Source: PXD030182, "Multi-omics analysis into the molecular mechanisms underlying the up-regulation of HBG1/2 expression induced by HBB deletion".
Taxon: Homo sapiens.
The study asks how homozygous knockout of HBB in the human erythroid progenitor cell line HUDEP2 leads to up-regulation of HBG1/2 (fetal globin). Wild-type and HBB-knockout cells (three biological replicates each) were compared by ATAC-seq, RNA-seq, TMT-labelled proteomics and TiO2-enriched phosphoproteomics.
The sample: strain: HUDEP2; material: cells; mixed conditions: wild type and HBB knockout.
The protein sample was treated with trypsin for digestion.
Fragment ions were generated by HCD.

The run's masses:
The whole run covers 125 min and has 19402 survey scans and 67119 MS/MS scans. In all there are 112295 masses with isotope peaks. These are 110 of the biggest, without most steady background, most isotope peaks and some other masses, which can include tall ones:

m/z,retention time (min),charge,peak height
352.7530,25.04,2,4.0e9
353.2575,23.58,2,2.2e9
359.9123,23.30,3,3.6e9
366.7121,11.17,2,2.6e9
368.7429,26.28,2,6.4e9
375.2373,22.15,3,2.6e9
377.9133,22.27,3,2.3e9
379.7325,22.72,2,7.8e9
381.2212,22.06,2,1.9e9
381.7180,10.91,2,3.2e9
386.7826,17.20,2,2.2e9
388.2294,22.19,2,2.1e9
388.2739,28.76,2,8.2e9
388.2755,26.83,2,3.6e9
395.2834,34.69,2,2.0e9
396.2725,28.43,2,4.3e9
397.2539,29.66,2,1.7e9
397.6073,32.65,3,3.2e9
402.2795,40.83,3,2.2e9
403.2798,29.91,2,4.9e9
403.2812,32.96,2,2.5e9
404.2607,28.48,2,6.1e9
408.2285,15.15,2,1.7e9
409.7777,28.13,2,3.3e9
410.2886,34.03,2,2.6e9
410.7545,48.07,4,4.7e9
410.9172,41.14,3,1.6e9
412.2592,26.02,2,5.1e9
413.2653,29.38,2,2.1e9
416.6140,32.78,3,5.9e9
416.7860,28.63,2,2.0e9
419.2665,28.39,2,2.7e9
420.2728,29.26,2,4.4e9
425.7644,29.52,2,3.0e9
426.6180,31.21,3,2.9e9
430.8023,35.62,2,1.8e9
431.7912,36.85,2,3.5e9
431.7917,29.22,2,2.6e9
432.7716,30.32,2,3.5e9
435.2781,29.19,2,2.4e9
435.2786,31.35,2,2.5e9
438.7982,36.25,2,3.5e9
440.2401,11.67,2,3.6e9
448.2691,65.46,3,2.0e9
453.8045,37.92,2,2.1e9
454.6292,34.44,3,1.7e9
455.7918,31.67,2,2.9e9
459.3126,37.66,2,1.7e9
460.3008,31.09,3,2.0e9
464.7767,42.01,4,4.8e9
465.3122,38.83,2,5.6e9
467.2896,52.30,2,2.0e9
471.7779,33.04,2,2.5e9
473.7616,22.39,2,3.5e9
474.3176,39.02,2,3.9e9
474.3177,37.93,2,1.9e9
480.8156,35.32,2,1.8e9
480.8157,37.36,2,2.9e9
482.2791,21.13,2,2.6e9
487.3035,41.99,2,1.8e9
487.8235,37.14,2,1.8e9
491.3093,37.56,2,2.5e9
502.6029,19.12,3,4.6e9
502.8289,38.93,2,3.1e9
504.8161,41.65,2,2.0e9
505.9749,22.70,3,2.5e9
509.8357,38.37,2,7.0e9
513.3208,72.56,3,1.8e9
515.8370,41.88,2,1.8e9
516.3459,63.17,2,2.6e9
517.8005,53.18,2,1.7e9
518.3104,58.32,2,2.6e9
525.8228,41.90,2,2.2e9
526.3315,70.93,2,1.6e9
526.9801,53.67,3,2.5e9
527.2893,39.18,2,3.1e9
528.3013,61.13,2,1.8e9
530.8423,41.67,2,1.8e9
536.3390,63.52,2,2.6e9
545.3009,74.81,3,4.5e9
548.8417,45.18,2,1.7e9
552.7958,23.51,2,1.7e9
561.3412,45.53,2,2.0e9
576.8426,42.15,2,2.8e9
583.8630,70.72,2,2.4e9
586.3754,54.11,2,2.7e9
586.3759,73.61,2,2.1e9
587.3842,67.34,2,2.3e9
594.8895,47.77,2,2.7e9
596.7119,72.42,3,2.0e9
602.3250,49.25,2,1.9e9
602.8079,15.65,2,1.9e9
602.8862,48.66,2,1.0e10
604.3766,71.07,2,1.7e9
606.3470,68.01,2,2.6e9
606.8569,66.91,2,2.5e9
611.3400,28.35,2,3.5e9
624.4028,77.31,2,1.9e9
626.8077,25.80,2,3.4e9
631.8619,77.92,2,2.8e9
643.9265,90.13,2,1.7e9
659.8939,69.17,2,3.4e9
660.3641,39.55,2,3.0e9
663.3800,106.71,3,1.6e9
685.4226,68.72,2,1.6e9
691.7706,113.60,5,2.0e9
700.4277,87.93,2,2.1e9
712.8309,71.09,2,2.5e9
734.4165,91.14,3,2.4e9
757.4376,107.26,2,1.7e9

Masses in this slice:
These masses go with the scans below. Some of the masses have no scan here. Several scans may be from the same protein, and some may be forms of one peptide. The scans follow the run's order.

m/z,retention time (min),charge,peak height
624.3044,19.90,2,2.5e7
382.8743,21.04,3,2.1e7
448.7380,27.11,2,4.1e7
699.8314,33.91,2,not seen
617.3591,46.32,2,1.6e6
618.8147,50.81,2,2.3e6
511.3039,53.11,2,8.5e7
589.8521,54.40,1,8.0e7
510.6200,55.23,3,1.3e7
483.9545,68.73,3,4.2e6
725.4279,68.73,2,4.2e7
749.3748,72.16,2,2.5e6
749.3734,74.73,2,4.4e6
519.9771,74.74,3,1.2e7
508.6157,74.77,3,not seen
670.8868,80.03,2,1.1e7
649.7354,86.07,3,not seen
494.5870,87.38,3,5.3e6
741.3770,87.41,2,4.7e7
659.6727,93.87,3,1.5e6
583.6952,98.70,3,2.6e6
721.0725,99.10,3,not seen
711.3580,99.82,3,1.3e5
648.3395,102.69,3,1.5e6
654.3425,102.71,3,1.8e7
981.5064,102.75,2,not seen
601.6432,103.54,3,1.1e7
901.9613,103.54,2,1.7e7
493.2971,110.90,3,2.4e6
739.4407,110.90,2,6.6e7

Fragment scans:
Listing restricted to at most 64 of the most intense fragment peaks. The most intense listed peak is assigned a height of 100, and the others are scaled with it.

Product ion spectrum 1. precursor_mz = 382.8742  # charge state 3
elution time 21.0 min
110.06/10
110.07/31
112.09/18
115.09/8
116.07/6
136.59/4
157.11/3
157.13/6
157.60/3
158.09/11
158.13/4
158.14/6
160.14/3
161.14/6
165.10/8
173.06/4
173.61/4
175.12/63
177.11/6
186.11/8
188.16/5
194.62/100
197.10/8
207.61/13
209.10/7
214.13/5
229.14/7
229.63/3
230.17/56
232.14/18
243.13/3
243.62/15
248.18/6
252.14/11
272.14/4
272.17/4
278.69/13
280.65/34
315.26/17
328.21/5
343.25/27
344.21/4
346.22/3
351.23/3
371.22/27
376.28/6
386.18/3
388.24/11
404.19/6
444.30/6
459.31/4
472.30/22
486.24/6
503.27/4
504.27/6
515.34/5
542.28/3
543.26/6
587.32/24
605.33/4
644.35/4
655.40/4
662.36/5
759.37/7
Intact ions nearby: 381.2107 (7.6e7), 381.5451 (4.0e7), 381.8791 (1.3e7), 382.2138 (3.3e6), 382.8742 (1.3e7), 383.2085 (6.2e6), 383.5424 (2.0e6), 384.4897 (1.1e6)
Labelled peaks: 175.12 = y1, 388.24 = y3, 194.62 = y3++, 503.27 = y4, 252.14 = y4++, 280.65 = y5++, 343.25 = b1, 472.30 = b2, 587.32 = b3, 644.35 = b4, 759.37 = b5, 157.11 = y1-H2O, 158.09 = y1-NH3, 157.60 = y2-NH3++, 371.22 = y3-NH3, 186.11 = y3-NH3++, 486.24 = y4-NH3, 243.62 = y4-NH3++, 543.26 = y5-NH3, 272.14 = y5-NH3++, 315.26 = a1, 444.30 = a2, 173.06 = internal DG, 214.13 = internal GR, 386.18 = internal GN(deam)GR, 112.09 = imm. R-NH3, 230.17 = tag ion
Ranking:
* (tmt)-IEDGN(deam)GRR: firm, 99%
From: Adaptin ear-binding coat-associated protein 2 (NECAP2, Q9NVZ3)

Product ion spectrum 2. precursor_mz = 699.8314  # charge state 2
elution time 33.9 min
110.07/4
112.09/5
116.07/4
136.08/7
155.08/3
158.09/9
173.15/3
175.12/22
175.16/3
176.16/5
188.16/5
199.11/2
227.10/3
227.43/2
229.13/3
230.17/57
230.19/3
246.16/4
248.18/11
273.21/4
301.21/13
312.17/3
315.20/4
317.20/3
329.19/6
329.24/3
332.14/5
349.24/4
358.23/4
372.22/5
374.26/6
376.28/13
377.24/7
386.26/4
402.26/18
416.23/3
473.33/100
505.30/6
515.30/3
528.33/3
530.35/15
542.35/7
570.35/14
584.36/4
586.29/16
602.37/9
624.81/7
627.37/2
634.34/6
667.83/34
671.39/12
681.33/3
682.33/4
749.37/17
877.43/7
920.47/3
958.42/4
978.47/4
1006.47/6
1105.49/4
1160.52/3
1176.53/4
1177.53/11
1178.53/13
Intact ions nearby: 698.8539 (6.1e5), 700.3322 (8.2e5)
Labelled peaks: 175.12 = y1, 246.16 = y2, 377.24 = b1, 505.30 = b2, 634.34 = b3, 749.37 = b4, 877.43 = b5, 1006.47 = b6, 158.09 = y1-NH3, 229.13 = y2-NH3, 329.19 = y3-CH4SO, 586.29 = y5-CH4SO, 958.42 = y8-CH4SO, 349.24 = a1, 978.47 = a6, 667.83 = precursor-CH4SO++, 112.09 = imm. R-NH3, 230.17 = tag ion
Ranking:
* (tmt)-FQEDQEM(ox)AR: firm, 99%
From: Ribosome quality control complex subunit TCF25 (TCF25, Q9BQ70)

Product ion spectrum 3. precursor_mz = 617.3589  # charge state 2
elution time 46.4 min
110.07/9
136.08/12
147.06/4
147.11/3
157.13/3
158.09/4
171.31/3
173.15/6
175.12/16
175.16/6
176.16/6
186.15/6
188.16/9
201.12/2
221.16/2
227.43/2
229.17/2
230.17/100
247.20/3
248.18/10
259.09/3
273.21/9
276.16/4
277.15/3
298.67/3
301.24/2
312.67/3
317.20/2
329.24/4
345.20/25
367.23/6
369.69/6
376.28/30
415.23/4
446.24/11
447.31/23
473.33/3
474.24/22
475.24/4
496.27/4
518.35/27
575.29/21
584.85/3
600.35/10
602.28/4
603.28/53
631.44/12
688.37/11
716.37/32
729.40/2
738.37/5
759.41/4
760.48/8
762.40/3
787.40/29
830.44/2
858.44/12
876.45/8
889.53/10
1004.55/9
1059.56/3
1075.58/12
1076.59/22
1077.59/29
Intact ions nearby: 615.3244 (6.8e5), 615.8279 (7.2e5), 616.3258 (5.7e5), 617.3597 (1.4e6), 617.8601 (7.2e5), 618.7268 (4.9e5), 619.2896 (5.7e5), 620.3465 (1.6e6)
Labelled peaks: 376.28 = y1, 447.31 = y2, 518.35 = y3, 631.44 = y4, 760.48 = y5, 889.53 = y6, 345.20 = b1, 474.24 = b2, 603.28 = b3, 716.37 = b4, 787.40 = b5, 858.44 = b6, 317.20 = a1, 446.24 = a2, 575.29 = a3, 688.37 = a4, 759.41 = a5, 259.09 = internal EE, 230.17 = tag ion
Ranking:
* (tmt)-DEEIAAK(tmt): firm, 99%
From: Protein phosphatase EYA3 (EYA3, Q99504)

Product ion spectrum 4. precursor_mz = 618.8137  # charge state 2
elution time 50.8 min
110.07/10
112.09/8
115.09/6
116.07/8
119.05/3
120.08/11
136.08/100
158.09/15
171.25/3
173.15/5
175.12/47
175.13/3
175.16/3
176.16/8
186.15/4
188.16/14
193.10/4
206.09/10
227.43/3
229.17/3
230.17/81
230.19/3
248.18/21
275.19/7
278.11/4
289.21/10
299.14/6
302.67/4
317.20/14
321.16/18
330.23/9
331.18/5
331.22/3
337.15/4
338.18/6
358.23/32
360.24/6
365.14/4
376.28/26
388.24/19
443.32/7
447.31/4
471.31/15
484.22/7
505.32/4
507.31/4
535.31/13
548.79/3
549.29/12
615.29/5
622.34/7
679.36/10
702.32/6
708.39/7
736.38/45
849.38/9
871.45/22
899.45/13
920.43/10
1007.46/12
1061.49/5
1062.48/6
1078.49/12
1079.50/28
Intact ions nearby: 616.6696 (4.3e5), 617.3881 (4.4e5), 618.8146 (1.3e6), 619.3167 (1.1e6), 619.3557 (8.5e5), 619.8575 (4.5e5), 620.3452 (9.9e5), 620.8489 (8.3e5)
Labelled peaks: 175.12 = y1, 338.18 = y2, 615.29 = y5, 702.32 = y6, 849.38 = y7, 920.43 = y8, 317.20 = b1, 388.24 = b2, 535.31 = b3, 622.34 = b4, 679.36 = b5, 736.38 = b6, 899.45 = b7, 158.09 = y1-NH3, 321.16 = y2-NH3, 484.22 = y3-NH3, 289.21 = a1, 360.24 = a2, 507.31 = a3, 708.39 = a6, 871.45 = a7, 278.11 = internal GGY, 365.14 = internal SGGY, 112.09 = imm. R-NH3, 120.08 = imm. F, 136.08 = imm. Y, 230.17 = tag ion
Ranking:
* (tmt)-SAFSGGYYR: firm, 99%
From: Mitochondrial import inner membrane translocase subunit TIM14 (DNAJC19, Q96DA6)

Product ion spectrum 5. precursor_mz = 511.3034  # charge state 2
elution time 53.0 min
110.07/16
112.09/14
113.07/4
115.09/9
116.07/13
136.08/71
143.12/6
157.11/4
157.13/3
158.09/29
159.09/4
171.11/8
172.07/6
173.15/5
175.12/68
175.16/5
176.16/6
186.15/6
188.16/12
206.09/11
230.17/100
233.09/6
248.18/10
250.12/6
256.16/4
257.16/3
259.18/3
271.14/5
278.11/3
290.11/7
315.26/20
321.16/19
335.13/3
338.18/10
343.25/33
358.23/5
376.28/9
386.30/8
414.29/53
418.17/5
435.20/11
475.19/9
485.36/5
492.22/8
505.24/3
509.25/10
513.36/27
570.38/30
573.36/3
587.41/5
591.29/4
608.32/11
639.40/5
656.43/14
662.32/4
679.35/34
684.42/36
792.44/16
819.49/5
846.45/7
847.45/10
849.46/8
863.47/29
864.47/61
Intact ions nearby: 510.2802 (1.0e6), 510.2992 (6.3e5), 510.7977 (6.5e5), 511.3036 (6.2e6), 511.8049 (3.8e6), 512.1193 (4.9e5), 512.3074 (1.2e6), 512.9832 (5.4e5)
Labelled peaks: 175.12 = y1, 338.18 = y2, 509.25 = y4, 608.32 = y5, 679.35 = y6, 343.25 = b1, 414.29 = b2, 513.36 = b3, 570.38 = b4, 684.42 = b5, 157.11 = y1-H2O, 158.09 = y1-NH3, 321.16 = y2-NH3, 435.20 = y3-NH3, 492.22 = y4-NH3, 591.29 = y5-NH3, 662.32 = y6-NH3, 315.26 = a1, 386.30 = a2, 485.36 = a3, 656.43 = a5, 143.12 = internal AV-CO, 171.11 = internal AV, 172.07 = internal GN, 250.12 = internal NY-CO, 271.14 = internal VGN, 278.11 = internal NY, 335.13 = internal GNY, 112.09 = imm. R-NH3, 136.08 = imm. Y, 230.17 = tag ion
Ranking:
* (tmt)-LAVGNYR: firm, 99%
From: Mitochondrial fission 1 protein (FIS1, Q9Y3D6)

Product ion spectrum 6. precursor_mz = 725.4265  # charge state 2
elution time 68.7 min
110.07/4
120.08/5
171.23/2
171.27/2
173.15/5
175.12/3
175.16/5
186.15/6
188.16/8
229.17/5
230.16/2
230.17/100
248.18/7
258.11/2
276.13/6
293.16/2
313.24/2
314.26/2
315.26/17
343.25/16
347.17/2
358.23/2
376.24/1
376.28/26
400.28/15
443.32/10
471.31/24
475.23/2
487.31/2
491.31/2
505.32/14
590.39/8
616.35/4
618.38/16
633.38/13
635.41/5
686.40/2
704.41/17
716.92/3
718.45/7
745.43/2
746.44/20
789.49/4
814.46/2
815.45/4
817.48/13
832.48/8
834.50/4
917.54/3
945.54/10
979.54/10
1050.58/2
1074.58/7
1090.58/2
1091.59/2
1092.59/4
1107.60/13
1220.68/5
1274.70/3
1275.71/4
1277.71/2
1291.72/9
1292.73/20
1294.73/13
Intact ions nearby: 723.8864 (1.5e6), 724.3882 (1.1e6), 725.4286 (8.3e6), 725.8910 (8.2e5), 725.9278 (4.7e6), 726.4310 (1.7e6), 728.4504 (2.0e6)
Labelled peaks: 376.28 = y1, 505.32 = y2, 633.38 = y3, 704.41 = y4, 832.48 = y5, 979.54 = y6, 1050.58 = y7, 1107.60 = y8, 343.25 = b1, 400.28 = b2, 471.31 = b3, 618.38 = b4, 746.44 = b5, 817.48 = b6, 945.54 = b7, 1074.58 = b8, 487.31 = y2-H2O, 616.35 = y3-NH3, 686.40 = y4-H2O, 814.46 = y5-H2O, 815.45 = y5-NH3, 1090.58 = y8-NH3, 315.26 = a1, 443.32 = a3, 590.39 = a4, 718.45 = a5, 917.54 = a7, 716.92 = precursor-NH3++, 258.11 = internal QE, 276.13 = internal FQ, 347.17 = internal AFQ, 475.23 = internal FQAQ, 120.08 = imm. F, 230.17 = tag ion
Ranking:
* (tmt)-LGAFQAQEK(tmt): firm, 99%
From: DNA primase small subunit (PRIM1, P49642)

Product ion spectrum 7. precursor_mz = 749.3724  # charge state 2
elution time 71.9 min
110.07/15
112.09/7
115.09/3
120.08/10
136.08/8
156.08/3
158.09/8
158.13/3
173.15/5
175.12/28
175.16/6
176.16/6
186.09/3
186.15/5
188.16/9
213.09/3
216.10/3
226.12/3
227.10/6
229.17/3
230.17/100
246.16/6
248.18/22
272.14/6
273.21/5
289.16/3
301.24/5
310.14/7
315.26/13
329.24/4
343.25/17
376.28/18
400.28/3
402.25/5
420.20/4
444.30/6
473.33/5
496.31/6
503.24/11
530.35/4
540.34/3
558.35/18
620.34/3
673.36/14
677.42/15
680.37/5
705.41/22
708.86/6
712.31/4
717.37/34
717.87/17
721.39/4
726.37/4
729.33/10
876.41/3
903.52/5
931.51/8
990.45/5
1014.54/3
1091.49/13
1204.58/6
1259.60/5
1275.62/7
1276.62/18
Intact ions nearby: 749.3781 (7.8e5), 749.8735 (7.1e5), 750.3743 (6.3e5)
Labelled peaks: 175.12 = y1, 289.16 = y2, 420.20 = y3, 343.25 = b1, 444.30 = b2, 558.35 = b3, 705.41 = b4, 931.51 = b6, 158.09 = y1-NH3, 272.14 = y2-NH3, 503.24 = y4-CH4SO, 729.33 = y6-CH4SO, 876.41 = y7-CH4SO, 990.45 = y8-CH4SO, 1091.49 = y9-CH4SO, 540.34 = b3-H2O, 1014.54 = b7-CH4SO, 315.26 = a1, 530.35 = a3, 677.42 = a4, 903.52 = a6, 717.37 = precursor-CH4SO++, 112.09 = imm. R-NH3, 120.08 = imm. F, 230.17 = tag ion
Ranking:
* (tmt)-LTNFPEM(ox)MNR: good, 95%
From: COP9 signalosome complex subunit 2 (COPS2, P61201)

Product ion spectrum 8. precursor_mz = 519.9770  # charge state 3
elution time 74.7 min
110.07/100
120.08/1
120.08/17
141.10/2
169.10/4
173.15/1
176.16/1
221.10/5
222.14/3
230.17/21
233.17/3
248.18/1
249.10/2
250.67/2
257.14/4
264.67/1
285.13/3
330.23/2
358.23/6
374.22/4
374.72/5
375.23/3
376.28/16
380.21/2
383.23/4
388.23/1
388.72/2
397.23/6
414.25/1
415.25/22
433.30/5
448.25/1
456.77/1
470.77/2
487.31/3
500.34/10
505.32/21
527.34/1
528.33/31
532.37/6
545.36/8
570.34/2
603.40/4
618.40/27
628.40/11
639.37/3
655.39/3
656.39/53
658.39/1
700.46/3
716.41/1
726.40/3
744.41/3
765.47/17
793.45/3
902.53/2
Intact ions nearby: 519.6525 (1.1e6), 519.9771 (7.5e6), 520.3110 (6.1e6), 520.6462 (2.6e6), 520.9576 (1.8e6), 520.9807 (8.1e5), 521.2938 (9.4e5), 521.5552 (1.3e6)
Labelled peaks: 376.28 = y1, 505.32 = y2, 618.40 = y3, 765.47 = y4, 902.53 = y5, 358.23 = b1, 415.25 = b2, 528.33 = b3, 656.39 = b4, 793.45 = b5, 397.23 = b5++, 470.77 = b6++, 487.31 = y2-H2O, 639.37 = b4-NH3, 388.23 = b5-H2O++, 388.72 = b5-NH3++, 330.23 = a1, 500.34 = a3, 628.40 = a4, 257.14 = internal HF-CO, 285.13 = internal HF, 110.07 = imm. H, 120.08 = imm. F, 230.17 = tag ion
Ranking:
* (tmt)-QGLQHFLEK(tmt): firm, 99%
From: Sorting nexin-11 (SNX11, Q9Y5W9)
Another precursor seems to contribute: (tmt)-GSPVSSLPAVGK(tmt) [z=3] - 374.22 = b2, 433.30 = y2, 532.37 = y3, 570.34 = b4, 603.40 = y4, 700.46 = y5, 744.41 = b6

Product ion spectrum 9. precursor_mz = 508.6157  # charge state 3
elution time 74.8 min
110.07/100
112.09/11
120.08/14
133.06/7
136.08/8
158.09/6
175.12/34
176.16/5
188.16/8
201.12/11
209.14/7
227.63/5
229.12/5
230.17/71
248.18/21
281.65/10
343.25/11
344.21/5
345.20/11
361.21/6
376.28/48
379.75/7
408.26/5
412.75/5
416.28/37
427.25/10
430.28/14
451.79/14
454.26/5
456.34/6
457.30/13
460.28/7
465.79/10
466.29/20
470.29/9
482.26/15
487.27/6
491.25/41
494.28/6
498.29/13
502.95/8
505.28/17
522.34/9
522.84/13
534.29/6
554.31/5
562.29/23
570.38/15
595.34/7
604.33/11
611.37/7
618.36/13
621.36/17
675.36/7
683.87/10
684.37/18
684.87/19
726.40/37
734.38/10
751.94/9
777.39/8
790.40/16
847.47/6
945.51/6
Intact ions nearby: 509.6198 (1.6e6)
Labelled peaks: 376.28 = y1, 621.36 = y3, 491.25 = b2, 562.29 = b3, 675.36 = b4, 790.40 = b5, 604.33 = y3-NH3, 427.25 = b2-CH4SO, 498.29 = b3-CH4SO, 611.37 = b4-CH4SO, 726.40 = b5-CH4SO, 534.29 = a3, 230.17 = tag ion
Ranking:
* (tmt)-M(ox)NALDLNMK(tmt): firm, 99%
From: Heme oxygenase 2 (HMOX2, P30519)

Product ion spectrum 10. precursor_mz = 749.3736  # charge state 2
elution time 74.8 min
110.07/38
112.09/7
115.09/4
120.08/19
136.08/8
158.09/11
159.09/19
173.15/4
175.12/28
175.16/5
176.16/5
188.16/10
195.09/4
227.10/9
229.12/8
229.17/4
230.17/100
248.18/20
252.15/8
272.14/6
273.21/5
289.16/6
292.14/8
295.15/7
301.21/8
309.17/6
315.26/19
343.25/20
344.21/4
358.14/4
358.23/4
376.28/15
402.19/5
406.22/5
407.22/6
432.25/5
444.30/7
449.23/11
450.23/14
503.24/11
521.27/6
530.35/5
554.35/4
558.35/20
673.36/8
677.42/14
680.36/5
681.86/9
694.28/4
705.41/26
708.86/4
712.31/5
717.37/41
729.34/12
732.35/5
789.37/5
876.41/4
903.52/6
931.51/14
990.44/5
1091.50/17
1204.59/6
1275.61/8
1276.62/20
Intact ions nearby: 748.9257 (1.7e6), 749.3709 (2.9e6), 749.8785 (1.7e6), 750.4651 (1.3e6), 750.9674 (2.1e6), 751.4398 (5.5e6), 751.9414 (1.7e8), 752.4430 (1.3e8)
Same precursor as scan 7, but 3 min later. A modification may sit on another residue here, which would move the fragments between the two sites. Recurring here: that scan's b1, b2, b3, b4, b6, y1 and y2.
Labelled peaks: 175.12 = y1, 289.16 = y2, 343.25 = b1, 444.30 = b2, 558.35 = b3, 705.41 = b4, 931.51 = b6, 158.09 = y1-NH3, 272.14 = y2-NH3, 503.24 = y4-CH4SO, 729.34 = y6-CH4SO, 876.41 = y7-CH4SO, 990.44 = y8-CH4SO, 1091.50 = y9-CH4SO, 315.26 = a1, 530.35 = a3, 677.42 = a4, 903.52 = a6, 717.37 = precursor-CH4SO++, 358.14 = internal PEM, 112.09 = imm. R-NH3, 120.08 = imm. F, 230.17 = tag ion
Ranking:
* (tmt)-LTNFPEMM(ox)NR: tentative, 50%
* (tmt)-LTNFPEM(ox)MNR: tentative, 45%
From: COP9 signalosome complex subunit 2 (COPS2, P61201)

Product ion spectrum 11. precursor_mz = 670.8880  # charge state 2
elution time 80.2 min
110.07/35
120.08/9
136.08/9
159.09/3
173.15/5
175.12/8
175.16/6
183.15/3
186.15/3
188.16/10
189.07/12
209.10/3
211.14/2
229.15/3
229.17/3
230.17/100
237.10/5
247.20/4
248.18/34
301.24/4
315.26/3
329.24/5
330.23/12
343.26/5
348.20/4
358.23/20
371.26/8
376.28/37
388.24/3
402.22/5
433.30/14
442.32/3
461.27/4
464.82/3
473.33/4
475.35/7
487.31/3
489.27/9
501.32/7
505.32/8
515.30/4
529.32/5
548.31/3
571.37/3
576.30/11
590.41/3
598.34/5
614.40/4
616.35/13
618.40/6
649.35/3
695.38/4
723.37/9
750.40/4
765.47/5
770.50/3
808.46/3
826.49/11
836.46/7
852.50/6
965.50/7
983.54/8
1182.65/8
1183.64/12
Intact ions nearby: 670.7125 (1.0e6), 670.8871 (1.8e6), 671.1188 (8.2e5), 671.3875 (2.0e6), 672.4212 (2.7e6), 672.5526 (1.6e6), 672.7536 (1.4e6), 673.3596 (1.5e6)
Labelled peaks: 376.28 = y1, 505.32 = y2, 618.40 = y3, 765.47 = y4, 852.50 = y5, 983.54 = y6, 358.23 = b1, 489.27 = b2, 576.30 = b3, 723.37 = b4, 836.46 = b5, 965.50 = b6, 487.31 = y2-H2O, 330.23 = a1, 461.27 = a2, 548.31 = a3, 695.38 = a4, 808.46 = a5, 120.08 = imm. F, 230.17 = tag ion
Ranking:
* (tmt)-QMSFLEK(tmt): firm, 99%
From: Ribosome quality control complex subunit TCF25 (TCF25, Q9BQ70)

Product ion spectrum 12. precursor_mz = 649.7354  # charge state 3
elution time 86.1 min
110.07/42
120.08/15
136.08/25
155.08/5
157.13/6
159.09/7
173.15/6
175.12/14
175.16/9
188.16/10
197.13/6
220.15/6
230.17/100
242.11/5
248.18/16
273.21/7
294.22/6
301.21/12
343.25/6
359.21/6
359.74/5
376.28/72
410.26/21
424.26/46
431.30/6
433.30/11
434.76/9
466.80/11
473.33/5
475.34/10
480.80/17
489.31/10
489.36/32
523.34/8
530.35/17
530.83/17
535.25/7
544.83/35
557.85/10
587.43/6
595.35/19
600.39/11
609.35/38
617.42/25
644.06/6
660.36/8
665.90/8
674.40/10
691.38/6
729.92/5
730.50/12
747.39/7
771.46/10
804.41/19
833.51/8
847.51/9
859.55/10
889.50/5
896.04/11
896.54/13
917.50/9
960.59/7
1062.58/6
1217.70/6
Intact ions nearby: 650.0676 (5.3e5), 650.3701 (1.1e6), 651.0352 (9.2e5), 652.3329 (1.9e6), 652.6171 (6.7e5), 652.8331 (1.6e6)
Labelled peaks: 376.28 = y1, 489.36 = y2, 617.42 = y3, 730.50 = y4, 859.55 = y5, 587.43 = b1, 294.22 = b1++, 359.74 = b2++, 847.51 = b3, 424.26 = b3++, 960.59 = b4, 480.80 = b4++, 544.83 = b5++, 1217.70 = b6, 609.35 = b6++, 665.90 = b7++, 729.92 = b8++, 600.39 = y3-NH3, 644.06 = precursor-NH3+++, 230.17 = tag ion
Ranking:
* (tmt)-K(tmt)MEIQEIQLK(tmt): good, 85%
* (tmt)-K(tmt)MELQEIQLK(tmt): speculative, 10%
From: Tropomyosin alpha-3 chain (TPM3, P06753) (or a close relative)

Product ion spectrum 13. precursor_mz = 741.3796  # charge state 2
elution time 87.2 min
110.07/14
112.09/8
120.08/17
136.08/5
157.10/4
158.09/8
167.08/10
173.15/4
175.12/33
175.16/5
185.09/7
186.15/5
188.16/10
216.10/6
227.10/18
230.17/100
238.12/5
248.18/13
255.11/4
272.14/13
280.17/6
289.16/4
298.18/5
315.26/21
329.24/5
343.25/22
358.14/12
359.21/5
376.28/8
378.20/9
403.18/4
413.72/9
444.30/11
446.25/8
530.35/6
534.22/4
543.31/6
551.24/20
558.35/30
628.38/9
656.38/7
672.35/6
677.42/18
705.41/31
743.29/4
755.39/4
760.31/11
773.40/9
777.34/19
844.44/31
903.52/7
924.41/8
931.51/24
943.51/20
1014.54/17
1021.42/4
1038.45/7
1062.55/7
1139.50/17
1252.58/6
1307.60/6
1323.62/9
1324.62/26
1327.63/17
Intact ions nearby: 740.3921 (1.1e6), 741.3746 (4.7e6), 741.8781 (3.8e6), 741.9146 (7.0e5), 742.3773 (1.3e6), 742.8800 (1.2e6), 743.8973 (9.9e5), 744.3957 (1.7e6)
Relative to scan 7, this peptide measures about 15.99 Da lighter. The peaks in common include that scan's b1, b2, b3, b4, b6, y1 and y2.
Labelled peaks: 175.12 = y1, 289.16 = y2, 551.24 = y4, 777.34 = y6, 924.41 = y7, 1038.45 = y8, 1139.50 = y9, 343.25 = b1, 444.30 = b2, 558.35 = b3, 705.41 = b4, 931.51 = b6, 1062.55 = b7, 158.09 = y1-NH3, 272.14 = y2-NH3, 403.18 = y3-NH3, 534.22 = y4-NH3, 760.31 = y6-NH3, 1021.42 = y8-NH3, 315.26 = a1, 530.35 = a3, 677.42 = a4, 903.52 = a6, 358.14 = internal PEM, 112.09 = imm. R-NH3, 120.08 = imm. F, 230.17 = tag ion
Ranking:
* (tmt)-LTNFPEMMNR: firm, 99%
From: COP9 signalosome complex subunit 2 (COPS2, P61201)

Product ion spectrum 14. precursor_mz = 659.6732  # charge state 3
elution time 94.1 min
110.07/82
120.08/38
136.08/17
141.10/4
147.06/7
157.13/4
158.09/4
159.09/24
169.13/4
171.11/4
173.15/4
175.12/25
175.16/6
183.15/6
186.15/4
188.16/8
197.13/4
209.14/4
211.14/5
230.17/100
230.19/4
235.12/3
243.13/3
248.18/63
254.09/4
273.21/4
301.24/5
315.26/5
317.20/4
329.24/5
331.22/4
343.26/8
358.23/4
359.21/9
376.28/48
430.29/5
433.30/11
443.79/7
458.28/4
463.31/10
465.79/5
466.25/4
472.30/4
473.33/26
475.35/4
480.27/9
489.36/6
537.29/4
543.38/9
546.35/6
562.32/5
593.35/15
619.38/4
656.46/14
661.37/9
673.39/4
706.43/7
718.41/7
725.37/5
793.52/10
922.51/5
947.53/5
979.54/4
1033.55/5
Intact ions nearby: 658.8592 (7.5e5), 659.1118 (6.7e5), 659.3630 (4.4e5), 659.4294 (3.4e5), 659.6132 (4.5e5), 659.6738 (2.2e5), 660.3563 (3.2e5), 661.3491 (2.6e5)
Labelled peaks: 376.28 = y1, 463.31 = y2, 725.37 = y4, 480.27 = b2, 593.35 = b3, 706.43 = b4, 922.51 = b6, 979.54 = b7, 546.35 = y3-CH4SO, 661.37 = y4-CH4SO, 136.08 = imm. Y, 159.09 = imm. W, 230.17 = tag ion
Ranking:
* (tmt)-YSLLTDGSWDM(ox)SK(tmt): firm, 99%
From: 3'-5' exoribonuclease 1 (ERI1, Q8IV48)

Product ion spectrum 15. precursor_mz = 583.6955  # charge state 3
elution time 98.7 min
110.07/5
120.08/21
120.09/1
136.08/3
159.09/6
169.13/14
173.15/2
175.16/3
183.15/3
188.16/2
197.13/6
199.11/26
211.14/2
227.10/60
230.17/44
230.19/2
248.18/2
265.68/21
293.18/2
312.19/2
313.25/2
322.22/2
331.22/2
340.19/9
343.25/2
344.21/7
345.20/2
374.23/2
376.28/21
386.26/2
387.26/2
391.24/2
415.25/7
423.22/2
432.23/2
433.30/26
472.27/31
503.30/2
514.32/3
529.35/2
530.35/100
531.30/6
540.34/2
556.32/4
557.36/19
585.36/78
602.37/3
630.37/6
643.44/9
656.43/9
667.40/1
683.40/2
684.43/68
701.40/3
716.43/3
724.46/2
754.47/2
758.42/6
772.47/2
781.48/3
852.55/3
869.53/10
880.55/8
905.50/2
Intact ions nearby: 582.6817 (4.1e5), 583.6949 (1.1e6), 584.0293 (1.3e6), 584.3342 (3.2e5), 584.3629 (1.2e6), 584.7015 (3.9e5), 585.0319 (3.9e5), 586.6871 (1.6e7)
Labelled peaks: 376.28 = y1, 433.30 = y2, 530.35 = y3, 265.68 = y3++, 643.44 = y4, 322.22 = y4++, 772.47 = y5, 869.53 = y6, 344.21 = b1, 415.25 = b2, 472.27 = b3, 585.36 = b4, 684.43 = b5, 781.48 = b6, 880.55 = b7, 754.47 = y5-H2O, 667.40 = b5-NH3, 387.26 = a2, 557.36 = a4, 656.43 = a5, 852.55 = a7, 169.13 = internal VP-CO, 183.15 = internal LP-CO, 197.13 = internal VP, 199.11 = internal PE-CO, 211.14 = internal LP, 227.10 = internal PE, 340.19 = internal PEL, 423.22 = internal PVPE, 230.17 = tag ion
Ranking:
* (tmt)-NAGLVPVPELPGK(tmt): firm, 99%
From: Sorting nexin-11 (SNX11, Q9Y5W9)

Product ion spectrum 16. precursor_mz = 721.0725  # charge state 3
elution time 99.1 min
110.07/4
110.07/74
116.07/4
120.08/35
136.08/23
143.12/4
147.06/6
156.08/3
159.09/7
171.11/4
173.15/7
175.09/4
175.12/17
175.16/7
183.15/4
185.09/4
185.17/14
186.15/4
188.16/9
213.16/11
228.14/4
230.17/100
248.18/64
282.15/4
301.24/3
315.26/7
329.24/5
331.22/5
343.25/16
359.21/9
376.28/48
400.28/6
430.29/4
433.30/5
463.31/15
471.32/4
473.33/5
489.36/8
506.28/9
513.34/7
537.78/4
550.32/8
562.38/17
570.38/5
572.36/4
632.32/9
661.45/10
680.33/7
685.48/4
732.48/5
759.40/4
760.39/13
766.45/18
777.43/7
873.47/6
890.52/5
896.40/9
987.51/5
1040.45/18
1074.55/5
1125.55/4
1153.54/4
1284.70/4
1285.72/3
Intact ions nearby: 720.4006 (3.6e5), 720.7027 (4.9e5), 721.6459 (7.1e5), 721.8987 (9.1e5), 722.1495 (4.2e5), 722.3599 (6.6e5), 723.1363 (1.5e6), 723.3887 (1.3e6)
Labelled peaks: 376.28 = y1, 463.31 = y2, 562.38 = y3, 661.45 = y4, 732.48 = y5, 632.32 = b3, 760.39 = b4, 873.47 = b5, 987.51 = b6, 1074.55 = b7, 159.09 = imm. W, 230.17 = tag ion
Ranking:
* (tmt)-WTN(deam)QLNSLNQAVVSK(tmt): good, 95%
From: COP9 signalosome complex subunit 2 (COPS2, P61201)

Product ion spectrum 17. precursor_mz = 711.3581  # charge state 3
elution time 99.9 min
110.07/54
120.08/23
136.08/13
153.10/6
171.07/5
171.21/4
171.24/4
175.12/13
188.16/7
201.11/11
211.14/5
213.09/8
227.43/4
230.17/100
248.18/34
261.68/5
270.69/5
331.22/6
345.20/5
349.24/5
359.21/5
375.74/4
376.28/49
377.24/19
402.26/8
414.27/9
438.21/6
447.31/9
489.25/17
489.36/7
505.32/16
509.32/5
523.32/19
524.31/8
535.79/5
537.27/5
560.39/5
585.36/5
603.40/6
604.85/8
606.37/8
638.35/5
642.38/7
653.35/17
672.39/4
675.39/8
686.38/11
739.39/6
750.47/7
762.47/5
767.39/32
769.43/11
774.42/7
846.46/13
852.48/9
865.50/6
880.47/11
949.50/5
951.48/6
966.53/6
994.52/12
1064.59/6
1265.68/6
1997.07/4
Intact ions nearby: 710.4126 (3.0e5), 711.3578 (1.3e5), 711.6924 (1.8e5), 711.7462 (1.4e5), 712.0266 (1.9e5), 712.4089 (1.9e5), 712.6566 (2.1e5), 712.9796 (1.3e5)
Labelled peaks: 376.28 = y1, 505.32 = y2, 739.39 = y4, 377.24 = b1, 524.31 = b2, 653.35 = b3, 767.39 = b4, 880.47 = b5, 994.52 = b6, 675.39 = y4-CH4SO, 846.46 = y6-CH4SO, 349.24 = a1, 852.48 = a5, 966.53 = a6, 120.08 = imm. F, 230.17 = tag ion
Ranking:
* (tmt)-FFENLNPMGNSM(ox)EK(tmt): good, 85%
* (tmt)-FFENLNPM(ox)GNSMEK(tmt): speculative, 15%
From: Son of sevenless homolog 1 (SOS1, Q07889)

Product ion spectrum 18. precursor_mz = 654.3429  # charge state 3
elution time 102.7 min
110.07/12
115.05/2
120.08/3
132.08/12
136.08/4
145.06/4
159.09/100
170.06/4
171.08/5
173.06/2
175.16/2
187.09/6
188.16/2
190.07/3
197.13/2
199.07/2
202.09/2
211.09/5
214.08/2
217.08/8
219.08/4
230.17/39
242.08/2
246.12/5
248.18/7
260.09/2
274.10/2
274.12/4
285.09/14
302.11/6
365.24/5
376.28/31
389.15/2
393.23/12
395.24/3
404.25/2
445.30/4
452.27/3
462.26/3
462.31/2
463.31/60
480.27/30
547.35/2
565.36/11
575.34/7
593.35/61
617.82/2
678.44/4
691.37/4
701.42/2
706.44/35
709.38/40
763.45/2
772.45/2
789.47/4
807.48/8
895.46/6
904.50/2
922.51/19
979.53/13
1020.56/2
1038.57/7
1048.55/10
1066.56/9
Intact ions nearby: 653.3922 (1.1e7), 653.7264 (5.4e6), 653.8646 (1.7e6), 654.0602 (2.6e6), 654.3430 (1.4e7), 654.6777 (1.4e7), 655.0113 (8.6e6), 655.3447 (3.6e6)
Compared with scan 14, this peptide measures about 15.99 Da lighter. The peaks in common include scan 14's b2, b3, b4, b6, b7, y1 and y2. Moved by the same mass: that scan's y4 to 709.38.
Labelled peaks: 376.28 = y1, 463.31 = y2, 709.38 = y4, 895.46 = y5, 393.23 = b1, 480.27 = b2, 593.35 = b3, 706.44 = b4, 807.48 = b5, 922.51 = b6, 979.53 = b7, 1066.56 = b8, 445.30 = y2-H2O, 691.37 = y4-H2O, 462.26 = b2-H2O, 575.34 = b3-H2O, 789.47 = b5-H2O, 904.50 = b6-H2O, 1048.55 = b8-H2O, 365.24 = a1, 452.27 = a2, 565.36 = a3, 678.44 = a4, 1038.57 = a8, 145.06 = internal GS, 173.06 = internal DG, 199.07 = internal TD-H2O, 217.08 = internal TD, 219.08 = internal MS, 242.08 = internal DGS-H2O, 246.12 = internal SW-CO, 260.09 = internal DGS, 274.10 = internal TDG, 274.12 = internal SW, 302.11 = internal WD, 389.15 = internal SWD, 136.08 = imm. Y, 159.09 = imm. W, 230.17 = tag ion
Ranking:
* (tmt)-YSLLTDGSWDMSK(tmt): firm, 99%
From: 3'-5' exoribonuclease 1 (ERI1, Q8IV48)

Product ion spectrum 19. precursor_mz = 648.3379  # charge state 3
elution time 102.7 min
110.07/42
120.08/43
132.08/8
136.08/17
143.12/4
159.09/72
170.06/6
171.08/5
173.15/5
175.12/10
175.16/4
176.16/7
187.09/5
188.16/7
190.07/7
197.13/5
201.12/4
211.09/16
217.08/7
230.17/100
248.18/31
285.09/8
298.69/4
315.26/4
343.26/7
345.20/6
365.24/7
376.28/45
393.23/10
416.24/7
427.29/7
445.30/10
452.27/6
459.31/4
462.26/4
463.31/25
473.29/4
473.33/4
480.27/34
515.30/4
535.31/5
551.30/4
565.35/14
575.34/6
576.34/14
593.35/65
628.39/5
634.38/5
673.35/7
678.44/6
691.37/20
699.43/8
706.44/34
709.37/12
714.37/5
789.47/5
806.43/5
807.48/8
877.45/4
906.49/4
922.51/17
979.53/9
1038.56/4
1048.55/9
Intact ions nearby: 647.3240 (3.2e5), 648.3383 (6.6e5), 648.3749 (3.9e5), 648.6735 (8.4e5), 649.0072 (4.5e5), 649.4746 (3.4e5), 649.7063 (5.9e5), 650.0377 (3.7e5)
Labelled peaks: nothing assigned
Ranking: no peptide assigned

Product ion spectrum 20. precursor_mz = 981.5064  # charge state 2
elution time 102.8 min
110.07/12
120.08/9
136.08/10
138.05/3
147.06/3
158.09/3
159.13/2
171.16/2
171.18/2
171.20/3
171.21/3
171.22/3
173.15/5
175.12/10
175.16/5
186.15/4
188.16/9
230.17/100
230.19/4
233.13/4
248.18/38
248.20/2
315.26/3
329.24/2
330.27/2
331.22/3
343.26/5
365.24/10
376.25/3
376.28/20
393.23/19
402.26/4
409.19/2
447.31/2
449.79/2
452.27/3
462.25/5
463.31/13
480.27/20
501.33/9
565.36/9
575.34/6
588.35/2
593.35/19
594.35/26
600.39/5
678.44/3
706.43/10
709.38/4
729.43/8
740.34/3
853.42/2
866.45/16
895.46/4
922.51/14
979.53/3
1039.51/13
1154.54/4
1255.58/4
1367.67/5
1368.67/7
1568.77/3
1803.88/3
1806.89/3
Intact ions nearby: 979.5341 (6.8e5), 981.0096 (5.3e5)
Labelled peaks: 376.28 = y1, 463.31 = y2, 594.35 = y3, 709.38 = y4, 895.46 = y5, 1039.51 = y7, 1154.54 = y8, 1255.58 = y9, 1368.67 = y10, 393.23 = b1, 480.27 = b2, 593.35 = b3, 706.43 = b4, 922.51 = b6, 979.53 = b7, 1367.67 = b10, 462.25 = b2-H2O, 575.34 = b3-H2O, 365.24 = a1, 452.27 = a2, 565.36 = a3, 678.44 = a4, 136.08 = imm. Y, 230.17 = tag ion
Ranking:
* (tmt)-YSLLTDGSWDMSK(tmt) selected as M+1: firm, 99%
From: 3'-5' exoribonuclease 1 (ERI1, Q8IV48)

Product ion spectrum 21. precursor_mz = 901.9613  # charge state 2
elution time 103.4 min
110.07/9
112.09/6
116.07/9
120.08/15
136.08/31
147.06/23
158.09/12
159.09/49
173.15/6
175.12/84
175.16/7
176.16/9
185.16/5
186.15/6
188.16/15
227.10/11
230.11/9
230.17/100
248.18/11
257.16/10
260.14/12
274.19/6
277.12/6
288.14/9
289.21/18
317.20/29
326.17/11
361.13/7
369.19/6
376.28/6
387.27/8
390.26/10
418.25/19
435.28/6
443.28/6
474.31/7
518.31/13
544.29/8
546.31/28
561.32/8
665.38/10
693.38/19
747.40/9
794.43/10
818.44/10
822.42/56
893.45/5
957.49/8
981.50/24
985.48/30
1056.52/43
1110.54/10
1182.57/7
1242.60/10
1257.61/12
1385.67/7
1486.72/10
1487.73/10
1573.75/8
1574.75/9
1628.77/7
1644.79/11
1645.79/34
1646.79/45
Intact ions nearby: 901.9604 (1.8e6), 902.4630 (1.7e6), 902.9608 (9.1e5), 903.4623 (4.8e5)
Labelled peaks: 175.12 = y1, 274.19 = y2, 387.27 = y3, 561.32 = y4, 747.40 = y5, 818.44 = y6, 981.50 = y7, 1110.54 = y8, 1257.61 = y9, 1385.67 = y10, 1486.72 = y11, 317.20 = b1, 418.25 = b2, 546.31 = b3, 693.38 = b4, 822.42 = b5, 985.48 = b6, 1056.52 = b7, 1242.60 = b8, 158.09 = y1-NH3, 257.16 = y2-NH3, 544.29 = y4-NH3, 289.21 = a1, 390.26 = a2, 518.31 = a3, 665.38 = a4, 794.43 = a5, 957.49 = a6, 893.45 = precursor-NH3++, 230.11 = internal TQ, 260.14 = internal C[+71.0371]L-CO, 277.12 = internal FE, 288.14 = internal C[+71.0371]L, 361.13 = internal WC[+71.0371], 112.09 = imm. R-NH3, 120.08 = imm. F, 136.08 = imm. Y, 159.09 = imm. W, 230.17 = tag ion, 1487.73 = y11 isotope
Ranking:
* [+229.1629]-STQFEYAWC[+71.0371]LVR: good, 90%
From: Mitochondrial fission 1 protein (FIS1, Q9Y3D6)

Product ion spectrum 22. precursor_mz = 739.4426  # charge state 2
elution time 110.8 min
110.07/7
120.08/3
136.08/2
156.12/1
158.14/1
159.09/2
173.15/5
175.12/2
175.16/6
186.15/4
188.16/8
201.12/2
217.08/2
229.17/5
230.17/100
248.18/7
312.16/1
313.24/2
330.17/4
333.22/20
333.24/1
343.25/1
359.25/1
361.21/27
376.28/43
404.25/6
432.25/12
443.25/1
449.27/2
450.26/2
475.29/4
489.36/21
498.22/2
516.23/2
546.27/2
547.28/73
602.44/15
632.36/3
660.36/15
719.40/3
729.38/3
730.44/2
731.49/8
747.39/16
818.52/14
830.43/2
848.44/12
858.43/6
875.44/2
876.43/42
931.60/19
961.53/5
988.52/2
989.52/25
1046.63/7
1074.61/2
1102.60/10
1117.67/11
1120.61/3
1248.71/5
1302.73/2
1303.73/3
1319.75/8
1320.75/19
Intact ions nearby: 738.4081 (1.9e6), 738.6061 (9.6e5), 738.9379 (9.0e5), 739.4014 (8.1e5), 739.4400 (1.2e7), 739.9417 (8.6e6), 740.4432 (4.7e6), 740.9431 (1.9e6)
Labelled peaks: 376.28 = y1, 489.36 = y2, 602.44 = y3, 731.49 = y4, 818.52 = y5, 931.60 = y6, 1046.63 = y7, 1117.67 = y8, 361.21 = b1, 432.25 = b2, 547.28 = b3, 660.36 = b4, 747.39 = b5, 876.43 = b6, 989.52 = b7, 1102.60 = b8, 359.25 = y1-NH3, 729.38 = b5-H2O, 858.43 = b6-H2O, 333.22 = a1, 404.25 = a2, 632.36 = a4, 719.40 = a5, 848.44 = a6, 961.53 = a7, 1074.61 = a8, 730.44 = precursor-H2O++, 201.12 = internal LS, 217.08 = internal SE, 312.16 = internal LSE-H2O, 330.17 = internal LSE, 443.25 = internal LSEL, 230.17 = tag ion
Ranking:
* (tmt)-MADLSELLK(tmt): firm, 99%
From: Heme oxygenase 2 (HMOX2, P30519)

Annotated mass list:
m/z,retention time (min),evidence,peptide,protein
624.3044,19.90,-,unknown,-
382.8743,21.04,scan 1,(tmt)-IEDGN(deam)GRR,NECAP2
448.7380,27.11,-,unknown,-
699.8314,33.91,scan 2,(tmt)-FQEDQEM(ox)AR,TCF25
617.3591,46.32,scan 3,(tmt)-DEEIAAK(tmt),EYA3
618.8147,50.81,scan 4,(tmt)-SAFSGGYYR,DNAJC19
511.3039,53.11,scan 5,(tmt)-LAVGNYR,FIS1
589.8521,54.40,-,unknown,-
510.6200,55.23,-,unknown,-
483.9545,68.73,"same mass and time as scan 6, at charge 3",(tmt)-LGAFQAQEK(tmt),PRIM1
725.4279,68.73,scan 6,(tmt)-LGAFQAQEK(tmt),PRIM1
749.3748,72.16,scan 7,(tmt)-LTNFPEM(ox)MNR,COPS2
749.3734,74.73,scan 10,(tmt)-LTNFPEMM(ox)NR (site uncertain),COPS2
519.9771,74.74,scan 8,(tmt)-QGLQHFLEK(tmt),SNX11
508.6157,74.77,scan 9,(tmt)-M(ox)NALDLNMK(tmt),HMOX2
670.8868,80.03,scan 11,(tmt)-QMSFLEK(tmt),TCF25
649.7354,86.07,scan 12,(tmt)-K(tmt)MEIQEIQLK(tmt),TPM3 (or a close relative)
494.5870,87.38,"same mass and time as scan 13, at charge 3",(tmt)-LTNFPEMMNR,COPS2
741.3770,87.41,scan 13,(tmt)-LTNFPEMMNR,COPS2
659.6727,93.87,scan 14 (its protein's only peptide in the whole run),(tmt)-YSLLTDGSWDM(ox)SK(tmt),ERI1 (rests on one peptide)
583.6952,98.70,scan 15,(tmt)-NAGLVPVPELPGK(tmt),SNX11
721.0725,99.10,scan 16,(tmt)-WTN(deam)QLNSLNQAVVSK(tmt),COPS2
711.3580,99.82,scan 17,(tmt)-FFENLNPMGNSM(ox)EK(tmt) (site uncertain),SOS1
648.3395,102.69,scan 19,unknown,-
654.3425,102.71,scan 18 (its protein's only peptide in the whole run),(tmt)-YSLLTDGSWDMSK(tmt),ERI1 (rests on one peptide)
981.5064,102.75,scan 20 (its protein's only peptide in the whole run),(tmt)-YSLLTDGSWDMSK(tmt) selected as M+1,ERI1 (rests on one peptide)
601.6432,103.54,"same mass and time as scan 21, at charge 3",[+229.1629]-STQFEYAWC[+71.0371]LVR,FIS1
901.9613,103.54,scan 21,[+229.1629]-STQFEYAWC[+71.0371]LVR,FIS1
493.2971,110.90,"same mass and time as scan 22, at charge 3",(tmt)-MADLSELLK(tmt),HMOX2
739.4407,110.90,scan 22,(tmt)-MADLSELLK(tmt),HMOX2

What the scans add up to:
- Scans 2 and 11: 2 peptides of Ribosome quality control complex subunit TCF25 (TCF25, Q9BQ70). These scans cover residues 298-306 and 350-356 of its 676 residues.
- Scans 5 and 21: 2 peptides of Mitochondrial fission 1 protein (FIS1, Q9Y3D6). These scans cover residues 33-44 and 77-83 of its 152 residues.
- Scans 7, 10, 13 and 16: 2 peptides of COP9 signalosome complex subunit 2 (COPS2, P61201). These scans cover residues 82-91 and 427-441 of its 443 residues.
- Scans 8 and 15: 2 peptides of Sorting nexin-11 (SNX11, Q9Y5W9). These scans cover residues 73-85 and 101-109 of its 270 residues.
- Scans 9 and 22: 2 peptides of Heme oxygenase 2 (HMOX2, P30519). These scans cover residues 30-38 and 206-214 of its 316 residues.